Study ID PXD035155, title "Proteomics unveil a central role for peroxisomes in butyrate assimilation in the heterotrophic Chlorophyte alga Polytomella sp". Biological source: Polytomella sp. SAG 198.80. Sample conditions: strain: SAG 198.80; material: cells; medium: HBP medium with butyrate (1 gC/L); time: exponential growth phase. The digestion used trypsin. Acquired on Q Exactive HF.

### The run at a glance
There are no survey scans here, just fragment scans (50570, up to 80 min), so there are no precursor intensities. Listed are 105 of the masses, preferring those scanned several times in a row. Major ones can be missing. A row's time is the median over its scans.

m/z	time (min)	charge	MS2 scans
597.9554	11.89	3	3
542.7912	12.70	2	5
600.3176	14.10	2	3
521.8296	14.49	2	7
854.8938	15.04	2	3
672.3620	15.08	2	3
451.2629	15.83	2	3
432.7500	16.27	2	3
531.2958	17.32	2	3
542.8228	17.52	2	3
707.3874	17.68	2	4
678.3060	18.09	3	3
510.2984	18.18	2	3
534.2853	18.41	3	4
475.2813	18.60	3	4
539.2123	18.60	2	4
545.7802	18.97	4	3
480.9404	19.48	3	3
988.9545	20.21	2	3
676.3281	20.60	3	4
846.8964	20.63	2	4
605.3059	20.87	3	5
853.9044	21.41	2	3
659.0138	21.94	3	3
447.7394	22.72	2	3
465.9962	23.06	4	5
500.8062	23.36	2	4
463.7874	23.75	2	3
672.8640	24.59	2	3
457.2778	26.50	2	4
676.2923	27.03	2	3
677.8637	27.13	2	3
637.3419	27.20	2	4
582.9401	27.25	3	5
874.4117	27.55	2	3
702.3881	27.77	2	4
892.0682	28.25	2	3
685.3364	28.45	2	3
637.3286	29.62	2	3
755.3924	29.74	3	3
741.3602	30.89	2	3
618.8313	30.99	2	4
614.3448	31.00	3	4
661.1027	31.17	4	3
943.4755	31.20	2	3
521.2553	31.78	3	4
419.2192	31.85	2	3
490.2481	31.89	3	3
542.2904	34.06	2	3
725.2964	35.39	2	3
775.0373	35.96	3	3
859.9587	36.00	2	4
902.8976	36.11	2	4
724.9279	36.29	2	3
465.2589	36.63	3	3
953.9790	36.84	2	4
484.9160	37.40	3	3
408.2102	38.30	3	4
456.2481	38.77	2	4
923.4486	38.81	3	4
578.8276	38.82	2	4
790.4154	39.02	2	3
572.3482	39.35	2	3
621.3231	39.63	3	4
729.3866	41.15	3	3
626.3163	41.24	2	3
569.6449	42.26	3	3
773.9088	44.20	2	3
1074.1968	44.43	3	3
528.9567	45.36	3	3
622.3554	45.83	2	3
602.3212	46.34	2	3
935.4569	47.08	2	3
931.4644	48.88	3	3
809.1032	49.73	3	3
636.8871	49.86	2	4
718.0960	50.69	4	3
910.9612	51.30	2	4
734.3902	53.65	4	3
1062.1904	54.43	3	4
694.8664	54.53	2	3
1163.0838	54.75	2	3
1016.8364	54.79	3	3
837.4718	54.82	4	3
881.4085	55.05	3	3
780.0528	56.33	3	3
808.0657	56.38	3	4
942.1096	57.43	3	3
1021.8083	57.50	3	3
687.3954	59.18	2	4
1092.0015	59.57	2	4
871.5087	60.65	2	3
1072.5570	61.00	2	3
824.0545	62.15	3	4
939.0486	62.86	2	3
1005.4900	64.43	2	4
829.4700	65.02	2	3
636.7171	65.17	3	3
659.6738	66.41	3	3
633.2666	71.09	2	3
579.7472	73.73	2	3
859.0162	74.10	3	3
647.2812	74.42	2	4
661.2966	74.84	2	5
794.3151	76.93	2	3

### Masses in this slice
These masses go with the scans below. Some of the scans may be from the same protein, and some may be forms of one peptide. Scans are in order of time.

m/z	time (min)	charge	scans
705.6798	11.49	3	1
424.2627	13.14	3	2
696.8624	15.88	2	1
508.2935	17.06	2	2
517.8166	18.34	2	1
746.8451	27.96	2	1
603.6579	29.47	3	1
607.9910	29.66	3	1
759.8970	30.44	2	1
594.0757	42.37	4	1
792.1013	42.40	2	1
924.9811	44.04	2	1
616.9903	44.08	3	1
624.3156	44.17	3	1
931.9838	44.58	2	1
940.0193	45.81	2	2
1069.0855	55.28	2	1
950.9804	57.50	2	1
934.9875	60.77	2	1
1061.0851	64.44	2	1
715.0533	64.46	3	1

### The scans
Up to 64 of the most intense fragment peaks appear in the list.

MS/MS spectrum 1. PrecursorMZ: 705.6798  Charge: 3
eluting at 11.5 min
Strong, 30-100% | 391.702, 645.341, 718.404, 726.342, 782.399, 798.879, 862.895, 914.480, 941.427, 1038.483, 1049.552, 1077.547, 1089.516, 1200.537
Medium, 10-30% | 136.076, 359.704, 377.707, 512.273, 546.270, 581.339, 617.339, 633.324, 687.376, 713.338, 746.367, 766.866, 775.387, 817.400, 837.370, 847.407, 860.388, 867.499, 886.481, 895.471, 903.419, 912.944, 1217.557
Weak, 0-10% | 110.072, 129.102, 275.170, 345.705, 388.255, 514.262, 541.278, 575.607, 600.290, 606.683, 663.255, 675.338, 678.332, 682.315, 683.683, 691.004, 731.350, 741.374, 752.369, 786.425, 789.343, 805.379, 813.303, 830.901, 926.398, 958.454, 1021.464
Leading candidate: YQGIRPAAGYPSQPDHTEK
Reliability: 90%
Source protein: Methionine synthase (PPAR00522_LOCUS3576, A0A7S0UST1, Polytomella parva)
Ions assigned: [(514.262, "y4"), (726.342, "y6"), (941.427, "y8"), (1038.483, "y9"), (786.425, "b7"), (914.480, "b9"), (1077.547, "b10"), (129.102, "y1-H2O"), (837.370, "y7-NH3"), (1021.464, "y9-NH3"), (1049.552, "a10"), (110.072, "immonium H"), (136.076, "immonium Y")]

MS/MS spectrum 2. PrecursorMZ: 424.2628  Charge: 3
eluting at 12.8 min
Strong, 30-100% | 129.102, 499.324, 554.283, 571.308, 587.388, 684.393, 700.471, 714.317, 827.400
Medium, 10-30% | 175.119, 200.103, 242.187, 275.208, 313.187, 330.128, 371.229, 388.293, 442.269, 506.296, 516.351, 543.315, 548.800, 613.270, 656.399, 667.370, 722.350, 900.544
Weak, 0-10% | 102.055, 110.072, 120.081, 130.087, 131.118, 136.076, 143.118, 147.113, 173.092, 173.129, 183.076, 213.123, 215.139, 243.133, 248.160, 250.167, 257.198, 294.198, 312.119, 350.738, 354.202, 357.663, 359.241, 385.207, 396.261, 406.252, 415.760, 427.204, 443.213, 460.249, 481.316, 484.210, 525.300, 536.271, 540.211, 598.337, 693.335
Leading candidate: TAEKLLLNQLK
Reliability: 85%
Source protein: XPG N-terminal domain-containing protein (PPAR00522_LOCUS10573, A0A7S0V514, Polytomella parva)
Ions assigned: [(147.113, "y1"), (173.092, "b2"), (543.315, "b5"), (656.399, "b6"), (442.269, "b8 2+"), (506.296, "b9 2+"), (129.102, "y1-H2O"), (130.087, "y1-NH3"), (242.187, "y2-H2O"), (371.229, "y3-NH3"), (525.300, "b5-H2O"), (102.055, "immonium E")]

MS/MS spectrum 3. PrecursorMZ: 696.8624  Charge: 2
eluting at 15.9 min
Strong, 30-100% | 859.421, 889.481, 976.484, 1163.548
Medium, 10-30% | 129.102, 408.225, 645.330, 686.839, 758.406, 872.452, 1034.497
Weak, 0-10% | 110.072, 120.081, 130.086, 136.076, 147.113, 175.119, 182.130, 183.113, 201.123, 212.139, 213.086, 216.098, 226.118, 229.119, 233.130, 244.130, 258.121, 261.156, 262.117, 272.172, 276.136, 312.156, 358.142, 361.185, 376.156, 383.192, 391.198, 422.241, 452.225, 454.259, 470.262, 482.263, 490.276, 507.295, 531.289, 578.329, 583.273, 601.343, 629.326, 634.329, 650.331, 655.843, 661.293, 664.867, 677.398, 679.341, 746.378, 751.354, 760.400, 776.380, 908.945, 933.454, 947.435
Leading candidate: EVM(ox)KPDVAVFNK
Reliability: 99%
Source protein: Isochorismatase-like domain-containing protein (PPAR00522_LOCUS15219, A0A7S0V9V2, Polytomella parva)
Ions assigned: [(147.113, "y1"), (261.156, "y2"), (408.225, "y3"), (507.295, "y4"), (578.329, "y5"), (677.398, "y6"), (889.481, "y8"), (229.119, "b2"), (376.156, "b3"), (129.102, "y1-H2O"), (130.086, "y1-NH3"), (244.130, "y2-NH3"), (391.198, "y3-NH3"), (872.452, "y8-NH3"), (312.156, "b3-CH4SO"), (358.142, "b3-H2O"), (201.123, "a2"), (664.867, "precursor-CH4SO 2+"), (361.185, "internal VFN"), (383.192, "internal PDVA"), (482.263, "internal PDVAV"), (120.081, "immonium F")]

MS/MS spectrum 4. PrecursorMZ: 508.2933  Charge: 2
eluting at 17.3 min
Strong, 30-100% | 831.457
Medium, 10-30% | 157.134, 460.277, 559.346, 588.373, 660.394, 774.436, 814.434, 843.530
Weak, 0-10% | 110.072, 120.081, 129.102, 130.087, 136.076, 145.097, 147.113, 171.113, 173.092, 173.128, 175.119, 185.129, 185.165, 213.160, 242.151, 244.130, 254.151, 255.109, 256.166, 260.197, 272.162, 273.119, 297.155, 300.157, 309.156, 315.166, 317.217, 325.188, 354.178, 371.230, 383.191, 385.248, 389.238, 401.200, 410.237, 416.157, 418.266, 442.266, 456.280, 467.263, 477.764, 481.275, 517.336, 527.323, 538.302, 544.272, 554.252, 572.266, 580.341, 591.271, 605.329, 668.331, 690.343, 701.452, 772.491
Leading candidate: ALGNTVAELK
Reliability: 99%
Source protein: Isochorismatase-like domain-containing protein (PPAR00522_LOCUS15219, A0A7S0V9V2, Polytomella parva)
Ions assigned: [(147.113, "y1"), (260.197, "y2"), (389.238, "y3"), (460.277, "y4"), (559.346, "y5"), (660.394, "y6"), (774.436, "y7"), (831.457, "y8"), (185.129, "b2"), (242.151, "b3"), (129.102, "y1-H2O"), (130.087, "y1-NH3"), (371.230, "y3-H2O"), (442.266, "y4-H2O"), (814.434, "y8-NH3"), (538.302, "b6-H2O"), (157.134, "a2"), (171.113, "internal LG"), (254.151, "internal TVA-H2O"), (255.109, "internal GNT-H2O"), (272.162, "internal TVA"), (273.119, "internal GNT"), (297.155, "internal NTV-H2O"), (300.157, "internal VAE"), (315.166, "internal NTV"), (401.200, "internal TVAE")]

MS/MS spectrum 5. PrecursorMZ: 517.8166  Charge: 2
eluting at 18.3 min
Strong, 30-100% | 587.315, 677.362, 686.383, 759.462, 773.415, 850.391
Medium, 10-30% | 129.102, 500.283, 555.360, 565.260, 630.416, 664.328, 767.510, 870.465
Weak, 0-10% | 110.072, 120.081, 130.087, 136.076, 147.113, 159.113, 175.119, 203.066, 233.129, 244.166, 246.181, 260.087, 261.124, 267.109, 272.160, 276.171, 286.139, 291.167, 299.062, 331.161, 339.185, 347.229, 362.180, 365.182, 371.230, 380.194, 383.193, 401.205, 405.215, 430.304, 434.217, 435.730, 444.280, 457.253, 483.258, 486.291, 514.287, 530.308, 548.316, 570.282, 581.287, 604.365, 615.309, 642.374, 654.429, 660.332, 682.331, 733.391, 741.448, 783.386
Leading candidate: FKEISALVK
Reliability: 99%
Source protein: Isochorismatase-like domain-containing protein (PPAR00522_LOCUS15219, A0A7S0V9V2, Polytomella parva)
Ions assigned: [(147.113, "y1"), (246.181, "y2"), (430.304, "y4"), (630.416, "y6"), (759.462, "y7"), (444.280, "y8 2+"), (276.171, "b2"), (405.215, "b3"), (129.102, "y1-H2O"), (130.087, "y1-NH3"), (741.448, "y7-H2O"), (371.230, "y7-H2O 2+"), (500.283, "b4-H2O"), (587.315, "b5-H2O"), (272.160, "internal ISA"), (401.205, "internal EISA"), (120.081, "immonium F")]
Probably mixed in: EHLVPAVLR/2 at m/z 517.31, with y1 175.119, b2 267.109, b3 380.194, y5 555.360, y6 654.429, y7 767.510

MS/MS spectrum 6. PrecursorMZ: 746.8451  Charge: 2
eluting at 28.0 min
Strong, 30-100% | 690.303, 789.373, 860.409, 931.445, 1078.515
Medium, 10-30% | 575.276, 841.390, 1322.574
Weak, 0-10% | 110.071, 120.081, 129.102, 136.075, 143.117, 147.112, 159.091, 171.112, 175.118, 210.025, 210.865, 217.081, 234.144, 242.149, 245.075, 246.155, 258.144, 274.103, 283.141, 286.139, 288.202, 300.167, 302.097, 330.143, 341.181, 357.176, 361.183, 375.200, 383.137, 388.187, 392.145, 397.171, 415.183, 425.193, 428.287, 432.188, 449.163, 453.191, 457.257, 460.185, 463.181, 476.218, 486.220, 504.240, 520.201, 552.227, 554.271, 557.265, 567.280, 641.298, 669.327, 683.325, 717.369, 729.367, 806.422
Leading candidate: GIDEFAAVDAEEAR
Reliability: 99%
Source protein: Methionine synthase (PPAR00522_LOCUS3576, A0A7S0UST1, Polytomella parva)
Ions assigned: [(175.118, "y1"), (246.155, "y2"), (375.200, "y3"), (504.240, "y4"), (575.276, "y5"), (690.303, "y6"), (789.373, "y7"), (860.409, "y8"), (931.445, "y9"), (1078.515, "y10"), (1322.574, "y12"), (171.112, "b2"), (286.139, "b3"), (415.183, "b4"), (557.265, "y5-H2O"), (397.171, "b4-H2O"), (143.117, "a2"), (258.144, "a3"), (217.081, "internal DE-CO"), (242.149, "internal AAV"), (245.075, "internal DE"), (357.176, "internal AAVD"), (392.145, "internal DEF"), (463.181, "internal DEFA"), (120.081, "immonium F")]

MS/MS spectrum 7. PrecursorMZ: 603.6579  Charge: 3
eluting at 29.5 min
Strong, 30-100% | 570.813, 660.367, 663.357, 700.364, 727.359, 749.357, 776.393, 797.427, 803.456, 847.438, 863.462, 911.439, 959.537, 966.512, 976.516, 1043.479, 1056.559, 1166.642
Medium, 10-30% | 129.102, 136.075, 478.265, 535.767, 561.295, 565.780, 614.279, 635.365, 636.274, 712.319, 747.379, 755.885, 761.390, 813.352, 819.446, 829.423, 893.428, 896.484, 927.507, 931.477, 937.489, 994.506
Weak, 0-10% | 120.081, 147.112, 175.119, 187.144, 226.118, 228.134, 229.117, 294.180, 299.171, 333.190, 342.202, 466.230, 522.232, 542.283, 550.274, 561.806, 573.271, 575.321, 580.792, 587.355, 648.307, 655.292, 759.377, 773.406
Leading candidate: IAPQYSGPVVHVLDASR
Reliability: 90%
Source protein: Methionine synthase (PPAR00522_LOCUS3576, A0A7S0UST1, Polytomella parva)
Ions assigned: [(175.119, "y1"), (333.190, "y3"), (561.295, "y5"), (660.367, "y6"), (797.427, "y7"), (896.484, "y8"), (575.321, "y11 2+"), (700.364, "y13 2+"), (542.283, "y15 3+"), (755.885, "y14-NH3 2+"), (136.075, "immonium Y")]
Probably mixed in: LDLILNC(cam)ASGK/2 at m/z 602.32, with y1 147.112, b2 229.117, b3 342.202, y5 522.232, y6 636.274, y7 749.357

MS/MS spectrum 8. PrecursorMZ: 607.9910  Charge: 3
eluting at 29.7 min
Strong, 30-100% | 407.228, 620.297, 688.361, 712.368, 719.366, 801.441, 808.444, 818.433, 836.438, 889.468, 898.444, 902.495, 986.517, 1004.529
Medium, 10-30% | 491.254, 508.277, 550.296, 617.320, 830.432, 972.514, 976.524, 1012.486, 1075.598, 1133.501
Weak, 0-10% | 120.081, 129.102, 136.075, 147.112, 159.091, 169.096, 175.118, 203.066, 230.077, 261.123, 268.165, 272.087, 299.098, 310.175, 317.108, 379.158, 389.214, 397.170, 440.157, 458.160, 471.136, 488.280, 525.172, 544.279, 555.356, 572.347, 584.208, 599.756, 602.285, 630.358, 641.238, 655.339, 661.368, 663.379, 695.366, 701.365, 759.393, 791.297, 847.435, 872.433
Leading candidate: FRGAISGFPAVVETSQR
Reliability: 90%
Source protein: Isochorismatase-like domain-containing protein (PPAR00522_LOCUS15219, A0A7S0V9V2, Polytomella parva)
Ions assigned: [(175.118, "y1"), (491.254, "y4"), (620.297, "y5"), (719.366, "y6"), (818.433, "y7"), (889.468, "y8"), (986.517, "y9"), (836.438, "b8"), (1004.529, "b10"), (602.285, "y5-H2O"), (808.444, "a8"), (169.096, "internal PA"), (268.165, "internal PAV"), (120.081, "immonium F")]

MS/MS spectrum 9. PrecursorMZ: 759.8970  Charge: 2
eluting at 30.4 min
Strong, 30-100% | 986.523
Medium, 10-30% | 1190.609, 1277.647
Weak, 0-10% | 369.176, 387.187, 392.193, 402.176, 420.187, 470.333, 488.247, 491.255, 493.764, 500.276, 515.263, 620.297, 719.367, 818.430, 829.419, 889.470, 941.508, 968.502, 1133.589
Relative to scan 8, this peptide measures about 303.17 Da lighter. Recurring here: that scan's y4, y5, y6, y7, y8 and y9.
Leading candidate: GAISGFPAVVETSQR
Reliability: 99%
Source protein: Isochorismatase-like domain-containing protein (PPAR00522_LOCUS15219, A0A7S0V9V2, Polytomella parva)
Ions assigned: [(491.255, "y4"), (620.297, "y5"), (719.367, "y6"), (818.430, "y7"), (889.470, "y8"), (986.523, "y9"), (493.764, "y9 2+"), (1133.589, "y10"), (1190.609, "y11"), (1277.647, "y12"), (515.263, "b6-H2O")]

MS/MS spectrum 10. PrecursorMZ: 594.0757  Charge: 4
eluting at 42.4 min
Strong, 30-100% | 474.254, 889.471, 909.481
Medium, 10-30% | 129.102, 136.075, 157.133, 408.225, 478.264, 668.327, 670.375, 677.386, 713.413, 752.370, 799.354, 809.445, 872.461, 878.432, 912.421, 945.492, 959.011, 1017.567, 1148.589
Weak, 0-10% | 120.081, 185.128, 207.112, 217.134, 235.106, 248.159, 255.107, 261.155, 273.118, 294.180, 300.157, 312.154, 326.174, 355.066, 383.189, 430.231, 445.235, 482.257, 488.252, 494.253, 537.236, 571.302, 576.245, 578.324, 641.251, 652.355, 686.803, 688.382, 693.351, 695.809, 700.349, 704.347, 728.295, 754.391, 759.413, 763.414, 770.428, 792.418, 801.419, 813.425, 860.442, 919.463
Relative to scan 3, this peptide measures about 980.56 Da heavier. The peaks in common include scan 3's y2, y3, y5, y6 and y8.
Leading candidate: ALGNTVAELKEVMKPDVAVFNK
Reliability: 99%
Source protein: Isochorismatase-like domain-containing protein (PPAR00522_LOCUS15219, A0A7S0V9V2, Polytomella parva)
Ions assigned: [(261.155, "y2"), (408.225, "y3"), (578.324, "y5"), (677.386, "y6"), (792.418, "y7"), (889.471, "y8"), (445.235, "y8 2+"), (1017.567, "y9"), (1148.589, "y10"), (809.445, "y14 2+"), (909.481, "y16 2+"), (959.011, "y17 2+"), (185.128, "b2"), (129.102, "y1-H2O"), (872.461, "y8-NH3"), (157.133, "a2"), (255.107, "internal GNT-H2O"), (273.118, "internal GNT"), (312.154, "internal PDV"), (383.189, "internal PDVA"), (482.257, "internal PDVAV"), (488.252, "internal KEVM"), (120.081, "immonium F")]

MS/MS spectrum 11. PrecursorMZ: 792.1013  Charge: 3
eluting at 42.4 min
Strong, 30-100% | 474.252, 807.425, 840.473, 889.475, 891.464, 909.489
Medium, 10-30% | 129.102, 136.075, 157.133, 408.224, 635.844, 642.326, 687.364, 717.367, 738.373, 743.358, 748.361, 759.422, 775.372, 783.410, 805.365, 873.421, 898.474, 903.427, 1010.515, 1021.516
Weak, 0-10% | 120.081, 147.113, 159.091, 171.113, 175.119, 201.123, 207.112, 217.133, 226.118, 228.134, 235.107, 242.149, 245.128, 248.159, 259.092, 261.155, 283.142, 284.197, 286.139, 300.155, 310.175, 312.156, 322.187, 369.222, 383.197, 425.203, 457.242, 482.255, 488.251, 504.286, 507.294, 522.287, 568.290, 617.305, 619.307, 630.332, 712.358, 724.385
Leading candidate: ALGNTVAELKEVMKPDVAVFNK at M+1
Reliability: 90%
Source protein: Isochorismatase-like domain-containing protein (PPAR00522_LOCUS15219, A0A7S0V9V2, Polytomella parva)
Ions assigned: [(147.113, "y1"), (261.155, "y2"), (408.224, "y3"), (507.294, "y4"), (889.475, "y8"), (909.489, "y16 2+"), (242.149, "b3"), (457.242, "b5"), (898.474, "b17 2+"), (129.102, "y1-H2O"), (738.373, "b8-H2O"), (157.133, "a2"), (286.139, "internal DVA"), (300.155, "internal VAE"), (312.156, "internal PDV"), (488.251, "internal KEVM"), (120.081, "immonium F")]

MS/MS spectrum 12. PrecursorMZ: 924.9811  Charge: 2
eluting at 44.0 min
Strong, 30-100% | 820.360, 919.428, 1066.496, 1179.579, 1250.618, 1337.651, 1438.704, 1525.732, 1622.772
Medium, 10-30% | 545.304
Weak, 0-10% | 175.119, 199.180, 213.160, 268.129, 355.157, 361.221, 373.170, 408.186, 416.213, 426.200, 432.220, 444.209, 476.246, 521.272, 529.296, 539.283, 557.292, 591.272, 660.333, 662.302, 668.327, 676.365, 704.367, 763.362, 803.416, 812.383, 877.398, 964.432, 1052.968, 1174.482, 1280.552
Leading candidate: LLPSTSALFVC(cam)DIQER
Reliability: 99%
Source protein: Isochorismatase-like domain-containing protein (PPAR00522_LOCUS15219, A0A7S0V9V2, Polytomella parva)
Ions assigned: [(175.119, "y1"), (432.220, "y3"), (545.304, "y4"), (660.333, "y5"), (820.360, "y6"), (919.428, "y7"), (1066.496, "y8"), (1179.579, "y9"), (1250.618, "y10"), (1337.651, "y11"), (1438.704, "y12"), (1525.732, "y13"), (763.362, "y13 2+"), (1622.772, "y14"), (199.180, "a2"), (373.170, "internal PSTS"), (444.209, "internal PSTSA"), (557.292, "internal PSTSAL")]

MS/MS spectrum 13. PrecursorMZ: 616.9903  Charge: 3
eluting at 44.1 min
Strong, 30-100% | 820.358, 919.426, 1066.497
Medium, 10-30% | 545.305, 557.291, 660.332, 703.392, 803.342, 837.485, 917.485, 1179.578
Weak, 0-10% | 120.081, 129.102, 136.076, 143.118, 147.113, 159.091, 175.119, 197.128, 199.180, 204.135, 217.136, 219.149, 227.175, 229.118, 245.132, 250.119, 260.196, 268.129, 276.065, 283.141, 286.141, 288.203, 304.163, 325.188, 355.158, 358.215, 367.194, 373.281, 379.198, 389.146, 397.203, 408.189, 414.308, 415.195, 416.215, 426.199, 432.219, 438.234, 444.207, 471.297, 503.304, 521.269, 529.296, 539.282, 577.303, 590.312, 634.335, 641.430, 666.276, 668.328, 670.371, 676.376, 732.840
Same neutral mass as scan 12, in a different charge state and at about the same time. Shared peaks include that scan's y1, y3, y4, y5, y6, y7, y8 and y9.
Leading candidate: LLPSTSALFVC(cam)DIQER
Reliability: 99%
Source protein: Isochorismatase-like domain-containing protein (PPAR00522_LOCUS15219, A0A7S0V9V2, Polytomella parva)
Ions assigned: [(175.119, "y1"), (304.163, "y2"), (432.219, "y3"), (545.305, "y4"), (660.332, "y5"), (820.358, "y6"), (919.426, "y7"), (1066.497, "y8"), (1179.578, "y9"), (227.175, "b2"), (670.371, "b7"), (415.195, "y3-NH3"), (803.342, "y6-NH3"), (199.180, "a2"), (229.118, "internal DI"), (268.129, "internal PST-H2O"), (276.065, "internal C(cam)D"), (286.141, "internal PST"), (389.146, "internal C(cam)DI"), (444.207, "internal PSTSA"), (557.291, "internal PSTSAL"), (120.081, "immonium F")]

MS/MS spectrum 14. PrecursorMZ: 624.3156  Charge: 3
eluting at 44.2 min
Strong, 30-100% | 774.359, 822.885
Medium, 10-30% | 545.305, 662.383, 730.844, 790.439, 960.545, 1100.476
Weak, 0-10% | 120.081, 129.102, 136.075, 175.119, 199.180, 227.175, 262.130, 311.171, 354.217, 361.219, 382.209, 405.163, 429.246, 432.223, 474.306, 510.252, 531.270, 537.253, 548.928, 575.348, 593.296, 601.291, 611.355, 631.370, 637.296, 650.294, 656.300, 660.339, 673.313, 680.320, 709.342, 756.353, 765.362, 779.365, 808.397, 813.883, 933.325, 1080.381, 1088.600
Against scan 13, this peptide measures about 21.98 Da heavier. The peaks in common include that scan's b2, y1, y3 and y4.
Leading candidate: LLPSTSALFVC(cam)DIQER, carrying a sodium ion in place of a proton (+21.982 Da) at an undetermined site
Reliability: 90%
Source protein: Isochorismatase-like domain-containing protein (PPAR00522_LOCUS15219, A0A7S0V9V2, Polytomella parva)
Ions assigned: [(175.119, "y1"), (432.223, "y3"), (545.305, "y4"), (601.291, "y9 2+"), (680.320, "y11 2+"), (730.844, "y12 2+"), (774.359, "y13 2+"), (822.885, "y14 2+"), (548.928, "y14 3+"), (227.175, "b2"), (765.362, "y13-H2O 2+"), (813.883, "y14-H2O 2+"), (199.180, "a2"), (120.081, "immonium F")]

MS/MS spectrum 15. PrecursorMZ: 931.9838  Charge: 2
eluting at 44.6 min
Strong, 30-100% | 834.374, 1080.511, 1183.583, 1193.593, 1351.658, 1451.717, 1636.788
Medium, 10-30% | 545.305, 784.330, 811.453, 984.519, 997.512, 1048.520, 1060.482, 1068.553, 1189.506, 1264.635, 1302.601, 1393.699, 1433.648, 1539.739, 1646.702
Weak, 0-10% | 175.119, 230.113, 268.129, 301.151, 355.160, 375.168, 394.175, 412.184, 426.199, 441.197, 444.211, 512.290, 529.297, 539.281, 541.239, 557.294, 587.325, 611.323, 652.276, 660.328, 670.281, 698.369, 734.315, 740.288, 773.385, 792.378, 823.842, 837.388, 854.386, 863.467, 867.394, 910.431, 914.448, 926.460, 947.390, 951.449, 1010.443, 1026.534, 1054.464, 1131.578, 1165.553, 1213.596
Against scan 13, this peptide measures about 14.00 Da heavier. Shared peaks include that scan's y1, y4 and y5. Moved by the same mass: scan 13's y6 to 834.374, y8 to 1080.511, y9 to 1193.593.
Leading candidate: LLPSTSALFVC(pam)DIQER
Reliability: 90%
Source protein: Isochorismatase-like domain-containing protein (PPAR00522_LOCUS15219, A0A7S0V9V2, Polytomella parva)
Ions assigned: [(175.119, "y1"), (545.305, "y4"), (660.328, "y5"), (834.374, "y6"), (1080.511, "y8"), (1193.593, "y9"), (1264.635, "y10"), (1351.658, "y11"), (1539.739, "y13"), (1636.788, "y14"), (557.294, "internal PSTSAL")]

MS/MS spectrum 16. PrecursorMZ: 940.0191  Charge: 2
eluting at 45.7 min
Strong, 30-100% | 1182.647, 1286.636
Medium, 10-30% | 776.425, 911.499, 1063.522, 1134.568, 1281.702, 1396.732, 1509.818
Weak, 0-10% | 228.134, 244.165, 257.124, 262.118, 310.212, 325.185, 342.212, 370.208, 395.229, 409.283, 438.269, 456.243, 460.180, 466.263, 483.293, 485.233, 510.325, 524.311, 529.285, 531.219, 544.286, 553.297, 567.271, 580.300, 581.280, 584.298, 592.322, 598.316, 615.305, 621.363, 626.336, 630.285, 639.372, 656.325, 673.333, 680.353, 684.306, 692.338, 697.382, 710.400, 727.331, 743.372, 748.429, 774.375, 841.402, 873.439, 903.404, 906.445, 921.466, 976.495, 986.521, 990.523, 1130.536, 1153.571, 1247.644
Leading candidate: AANILDVPVLVTEHYPK
Reliability: 99%
Source protein: Isochorismatase-like domain-containing protein (PPAR00522_LOCUS15219, A0A7S0V9V2, Polytomella parva)
Ions assigned: [(244.165, "y2"), (544.286, "y4"), (673.333, "y5"), (774.375, "y6"), (873.439, "y7"), (986.521, "y8"), (1182.647, "y10"), (1281.702, "y11"), (1396.732, "y12"), (1509.818, "y13"), (257.124, "b3"), (370.208, "b4"), (483.293, "b5"), (598.316, "b6"), (697.382, "b7"), (466.263, "b5-NH3"), (580.300, "b6-H2O"), (680.353, "b7-NH3"), (776.425, "b8-H2O"), (342.212, "a4"), (228.134, "internal NI"), (310.212, "internal PVL"), (409.283, "internal VPVL"), (456.243, "internal NILD"), (510.325, "internal PVLVT"), (531.219, "internal TEHY"), (639.372, "internal PVLVTE")]

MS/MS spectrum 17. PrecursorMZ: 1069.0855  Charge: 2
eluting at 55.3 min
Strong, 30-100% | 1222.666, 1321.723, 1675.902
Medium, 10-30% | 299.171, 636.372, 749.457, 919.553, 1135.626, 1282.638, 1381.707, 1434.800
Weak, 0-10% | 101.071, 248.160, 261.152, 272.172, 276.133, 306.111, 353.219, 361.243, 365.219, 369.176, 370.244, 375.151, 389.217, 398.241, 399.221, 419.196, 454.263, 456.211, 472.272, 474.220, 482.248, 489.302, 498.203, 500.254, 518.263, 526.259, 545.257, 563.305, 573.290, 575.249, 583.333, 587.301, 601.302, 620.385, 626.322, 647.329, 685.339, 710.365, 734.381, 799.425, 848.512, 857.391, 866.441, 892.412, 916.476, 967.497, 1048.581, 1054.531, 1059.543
Leading candidate: LGQVGTM(ox)LVSSEAVIFQLTK
Reliability: 99%
Source protein: Isochorismatase-like domain-containing protein (PPAR00522_LOCUS15219, A0A7S0V9V2, Polytomella parva)
Ions assigned: [(248.160, "y2"), (361.243, "y3"), (489.302, "y4"), (636.372, "y5"), (749.457, "y6"), (848.512, "y7"), (919.553, "y8"), (1135.626, "y10"), (1222.666, "y11"), (1321.723, "y12"), (1434.800, "y13"), (299.171, "b3"), (398.241, "b4"), (472.272, "y4-NH3"), (685.339, "b7-H2O"), (370.244, "a4"), (276.133, "internal FQ"), (306.111, "internal GTM(ox)"), (375.151, "internal SSEA"), (389.217, "internal IFQ"), (419.196, "internal GTM(ox)L"), (101.071, "immonium Q")]

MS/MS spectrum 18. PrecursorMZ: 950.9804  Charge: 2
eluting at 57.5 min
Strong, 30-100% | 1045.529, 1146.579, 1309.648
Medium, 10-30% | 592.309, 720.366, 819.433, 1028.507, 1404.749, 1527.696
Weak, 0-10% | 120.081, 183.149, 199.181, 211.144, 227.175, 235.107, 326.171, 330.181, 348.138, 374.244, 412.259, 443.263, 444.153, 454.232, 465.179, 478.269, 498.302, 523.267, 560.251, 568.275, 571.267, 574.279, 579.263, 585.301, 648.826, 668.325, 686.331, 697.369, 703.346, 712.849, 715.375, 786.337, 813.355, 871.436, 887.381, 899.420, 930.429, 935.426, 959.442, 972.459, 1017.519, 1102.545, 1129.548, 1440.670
Leading candidate: LLFSMYTPEVQNW(diox)LK
Reliability: 90%
Source protein: Isochorismatase-like domain-containing protein (PPAR00522_LOCUS15219, A0A7S0V9V2, Polytomella parva)
Ions assigned: [(478.269, "y3"), (720.366, "y5"), (819.433, "y6"), (1045.529, "y8"), (523.267, "y8 2+"), (1146.579, "y9"), (1440.670, "y11"), (1527.696, "y12"), (227.175, "b2"), (374.244, "b3"), (592.309, "b5"), (1309.648, "b11"), (703.346, "y5-NH3"), (1028.507, "y8-NH3"), (1129.548, "y9-NH3"), (443.263, "b4-H2O"), (199.181, "a2"), (235.107, "internal FS"), (326.171, "internal PEV"), (454.232, "internal PEVQ"), (568.275, "internal PEVQN"), (786.337, "internal PEVQNW(diox)"), (120.081, "immonium F")]

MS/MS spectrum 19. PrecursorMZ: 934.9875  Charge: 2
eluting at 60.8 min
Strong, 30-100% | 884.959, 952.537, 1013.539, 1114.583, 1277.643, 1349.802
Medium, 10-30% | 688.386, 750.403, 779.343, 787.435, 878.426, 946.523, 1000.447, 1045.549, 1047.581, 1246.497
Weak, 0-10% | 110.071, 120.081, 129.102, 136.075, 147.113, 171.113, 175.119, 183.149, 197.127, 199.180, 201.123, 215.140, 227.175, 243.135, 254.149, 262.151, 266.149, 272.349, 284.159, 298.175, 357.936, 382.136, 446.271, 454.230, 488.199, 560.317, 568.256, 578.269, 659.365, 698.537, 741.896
Against scan 18, this peptide measures about 31.99 Da lighter. Shared peaks include that scan's b2. Shifted by that mass: scan 18's y3 to 446.271, y5 to 688.386, y6 to 787.435, y8 to 1013.539, y9 to 1114.583.
Leading candidate: LLFSMYTPEVQNWLK
Reliability: 99%
Source protein: Isochorismatase-like domain-containing protein (PPAR00522_LOCUS15219, A0A7S0V9V2, Polytomella parva)
Ions assigned: [(147.113, "y1"), (446.271, "y3"), (560.317, "y4"), (688.386, "y5"), (787.435, "y6"), (1013.539, "y8"), (1114.583, "y9"), (1277.643, "y10"), (878.426, "y14 2+"), (227.175, "b2"), (129.102, "y1-H2O"), (199.180, "a2"), (454.230, "internal PEVQ"), (120.081, "immonium F"), (136.075, "immonium Y")]

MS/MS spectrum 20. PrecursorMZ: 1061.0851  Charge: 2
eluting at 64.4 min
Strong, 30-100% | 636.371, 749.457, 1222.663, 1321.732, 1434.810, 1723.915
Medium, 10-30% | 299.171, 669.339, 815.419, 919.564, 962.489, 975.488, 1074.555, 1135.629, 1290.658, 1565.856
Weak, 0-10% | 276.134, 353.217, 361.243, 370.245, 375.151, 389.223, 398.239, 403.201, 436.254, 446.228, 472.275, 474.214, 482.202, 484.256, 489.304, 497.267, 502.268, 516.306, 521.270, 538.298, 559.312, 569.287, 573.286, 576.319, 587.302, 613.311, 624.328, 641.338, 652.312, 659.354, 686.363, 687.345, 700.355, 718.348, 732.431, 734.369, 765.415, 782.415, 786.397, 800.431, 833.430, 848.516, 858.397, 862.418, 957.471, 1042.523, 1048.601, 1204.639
Compared with scan 17, this peptide measures about 16.00 Da lighter. Shared peaks include scan 17's y5, y6, y7, y8, y10, y11, y12 and y13.
Leading candidate: LGQVGTMLVSSEAVIFQLTK
Reliability: 99%
Source protein: Isochorismatase-like domain-containing protein (PPAR00522_LOCUS15219, A0A7S0V9V2, Polytomella parva)
Ions assigned: [(361.243, "y3"), (489.304, "y4"), (636.371, "y5"), (749.457, "y6"), (848.516, "y7"), (919.564, "y8"), (1048.601, "y9"), (1135.629, "y10"), (1222.663, "y11"), (1321.732, "y12"), (1434.810, "y13"), (1565.856, "y14"), (1723.915, "y16"), (299.171, "b3"), (398.239, "b4"), (687.345, "b7"), (800.431, "b8"), (472.275, "y4-NH3"), (732.431, "y6-NH3"), (559.312, "y10-H2O 2+"), (1204.639, "y11-H2O"), (538.298, "b6-H2O"), (669.339, "b7-H2O"), (782.415, "b8-H2O"), (370.245, "a4"), (659.354, "a7"), (276.134, "internal FQ"), (375.151, "internal SSEA"), (403.201, "internal GTML")]

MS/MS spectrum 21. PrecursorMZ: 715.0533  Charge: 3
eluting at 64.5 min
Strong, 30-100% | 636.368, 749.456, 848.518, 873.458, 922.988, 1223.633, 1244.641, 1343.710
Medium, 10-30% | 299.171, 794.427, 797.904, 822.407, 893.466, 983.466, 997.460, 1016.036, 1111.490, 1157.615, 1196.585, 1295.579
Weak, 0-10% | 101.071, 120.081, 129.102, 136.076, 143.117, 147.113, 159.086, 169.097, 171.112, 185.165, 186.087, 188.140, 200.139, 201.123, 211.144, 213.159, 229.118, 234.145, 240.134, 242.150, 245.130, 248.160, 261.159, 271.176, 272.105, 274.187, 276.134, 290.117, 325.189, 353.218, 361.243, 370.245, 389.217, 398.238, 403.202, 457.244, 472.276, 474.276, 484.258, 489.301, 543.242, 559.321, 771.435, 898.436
Compared with scan 20, this peptide measures about 21.98 Da heavier. The peaks in common include that scan's b3, b4, y3, y4, y5, y6 and y7. Shifted by that mass: scan 20's y10 to 1157.615, y11 to 1244.641, y12 to 1343.710.
Leading candidate: LGQVGTMLVSSEAVIFQLTK plus a sodium ion in place of a proton (+21.982 Da), site not determined
Reliability: 90%
Source protein: Isochorismatase-like domain-containing protein (PPAR00522_LOCUS15219, A0A7S0V9V2, Polytomella parva)
Ions assigned: [(147.113, "y1"), (248.160, "y2"), (361.243, "y3"), (489.301, "y4"), (636.368, "y5"), (749.456, "y6"), (848.518, "y7"), (1157.615, "y10"), (1244.641, "y11"), (1343.710, "y12"), (794.427, "y14 2+"), (873.458, "y16 2+"), (922.988, "y17 2+"), (171.112, "b2"), (299.171, "b3"), (398.238, "b4"), (129.102, "y1-H2O"), (472.276, "y4-NH3"), (143.117, "a2"), (271.176, "a3"), (370.245, "a4"), (185.165, "internal LV-CO"), (186.087, "internal GQ"), (213.159, "internal LV"), (242.150, "internal QL"), (245.130, "internal ML"), (261.159, "internal IF"), (272.105, "internal GTM-H2O"), (276.134, "internal FQ"), (290.117, "internal GTM"), (389.217, "internal IFQ"), (403.202, "internal GTML"), (101.071, "immonium Q"), (120.081, "immonium F")]

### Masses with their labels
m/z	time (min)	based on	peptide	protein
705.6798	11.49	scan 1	YQGIRPAAGYPSQPDHTEK	Methionine synthase (A0A7S0UST1)
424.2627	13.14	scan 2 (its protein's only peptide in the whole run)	TAEKLLLNQLK	XPG N-terminal domain-containing protein (A0A7S0V514) (rests on one peptide)
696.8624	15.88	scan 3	EVM(ox)KPDVAVFNK	Isochorismatase-like domain-containing protein (A0A7S0V9V2)
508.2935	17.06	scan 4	ALGNTVAELK	Isochorismatase-like domain-containing protein (A0A7S0V9V2)
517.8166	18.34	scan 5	FKEISALVK	Isochorismatase-like domain-containing protein (A0A7S0V9V2)
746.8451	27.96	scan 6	GIDEFAAVDAEEAR	Methionine synthase (A0A7S0UST1)
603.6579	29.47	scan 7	IAPQYSGPVVHVLDASR	Methionine synthase (A0A7S0UST1)
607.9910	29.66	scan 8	FRGAISGFPAVVETSQR	Isochorismatase-like domain-containing protein (A0A7S0V9V2)
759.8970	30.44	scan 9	GAISGFPAVVETSQR	Isochorismatase-like domain-containing protein (A0A7S0V9V2)
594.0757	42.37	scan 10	ALGNTVAELKEVMKPDVAVFNK	Isochorismatase-like domain-containing protein (A0A7S0V9V2)
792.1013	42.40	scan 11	ALGNTVAELKEVMKPDVAVFNK at M+1	Isochorismatase-like domain-containing protein (A0A7S0V9V2)
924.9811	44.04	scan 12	LLPSTSALFVC(cam)DIQER	Isochorismatase-like domain-containing protein (A0A7S0V9V2)
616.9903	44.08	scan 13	LLPSTSALFVC(cam)DIQER	Isochorismatase-like domain-containing protein (A0A7S0V9V2)
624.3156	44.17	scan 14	LLPSTSALFVC(cam)DIQER + a sodium ion in place of a proton (+21.982 Da) (site open)	Isochorismatase-like domain-containing protein (A0A7S0V9V2)
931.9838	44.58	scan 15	LLPSTSALFVC(pam)DIQER	Isochorismatase-like domain-containing protein (A0A7S0V9V2)
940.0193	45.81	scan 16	AANILDVPVLVTEHYPK	Isochorismatase-like domain-containing protein (A0A7S0V9V2)
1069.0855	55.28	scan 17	LGQVGTM(ox)LVSSEAVIFQLTK	Isochorismatase-like domain-containing protein (A0A7S0V9V2)
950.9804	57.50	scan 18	LLFSMYTPEVQNW(diox)LK	Isochorismatase-like domain-containing protein (A0A7S0V9V2)
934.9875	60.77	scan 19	LLFSMYTPEVQNWLK	Isochorismatase-like domain-containing protein (A0A7S0V9V2)
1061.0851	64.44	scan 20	LGQVGTMLVSSEAVIFQLTK	Isochorismatase-like domain-containing protein (A0A7S0V9V2)
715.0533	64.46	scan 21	LGQVGTMLVSSEAVIFQLTK with a sodium ion in place of a proton (+21.982 Da) (unlocalised)	Isochorismatase-like domain-containing protein (A0A7S0V9V2)

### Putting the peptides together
- Scans 1, 6 and 7: 3 peptides of Methionine synthase (PPAR00522_LOCUS3576, A0A7S0UST1, Polytomella parva). These scans cover residues 92-105, 278-294 and 585-603 of its 680 residues.
- Scans 3, 4, 5, 8, 9, 10, 11, 12, 13, 14, 15, 16, 17, 18, 19, 20 and 21: 10 peptides of Isochorismatase-like domain-containing protein (PPAR00522_LOCUS15219, A0A7S0V9V2, Polytomella parva). These scans cover residues 12-44, 48-101, 156-175 and 182-190 of its 202 residues.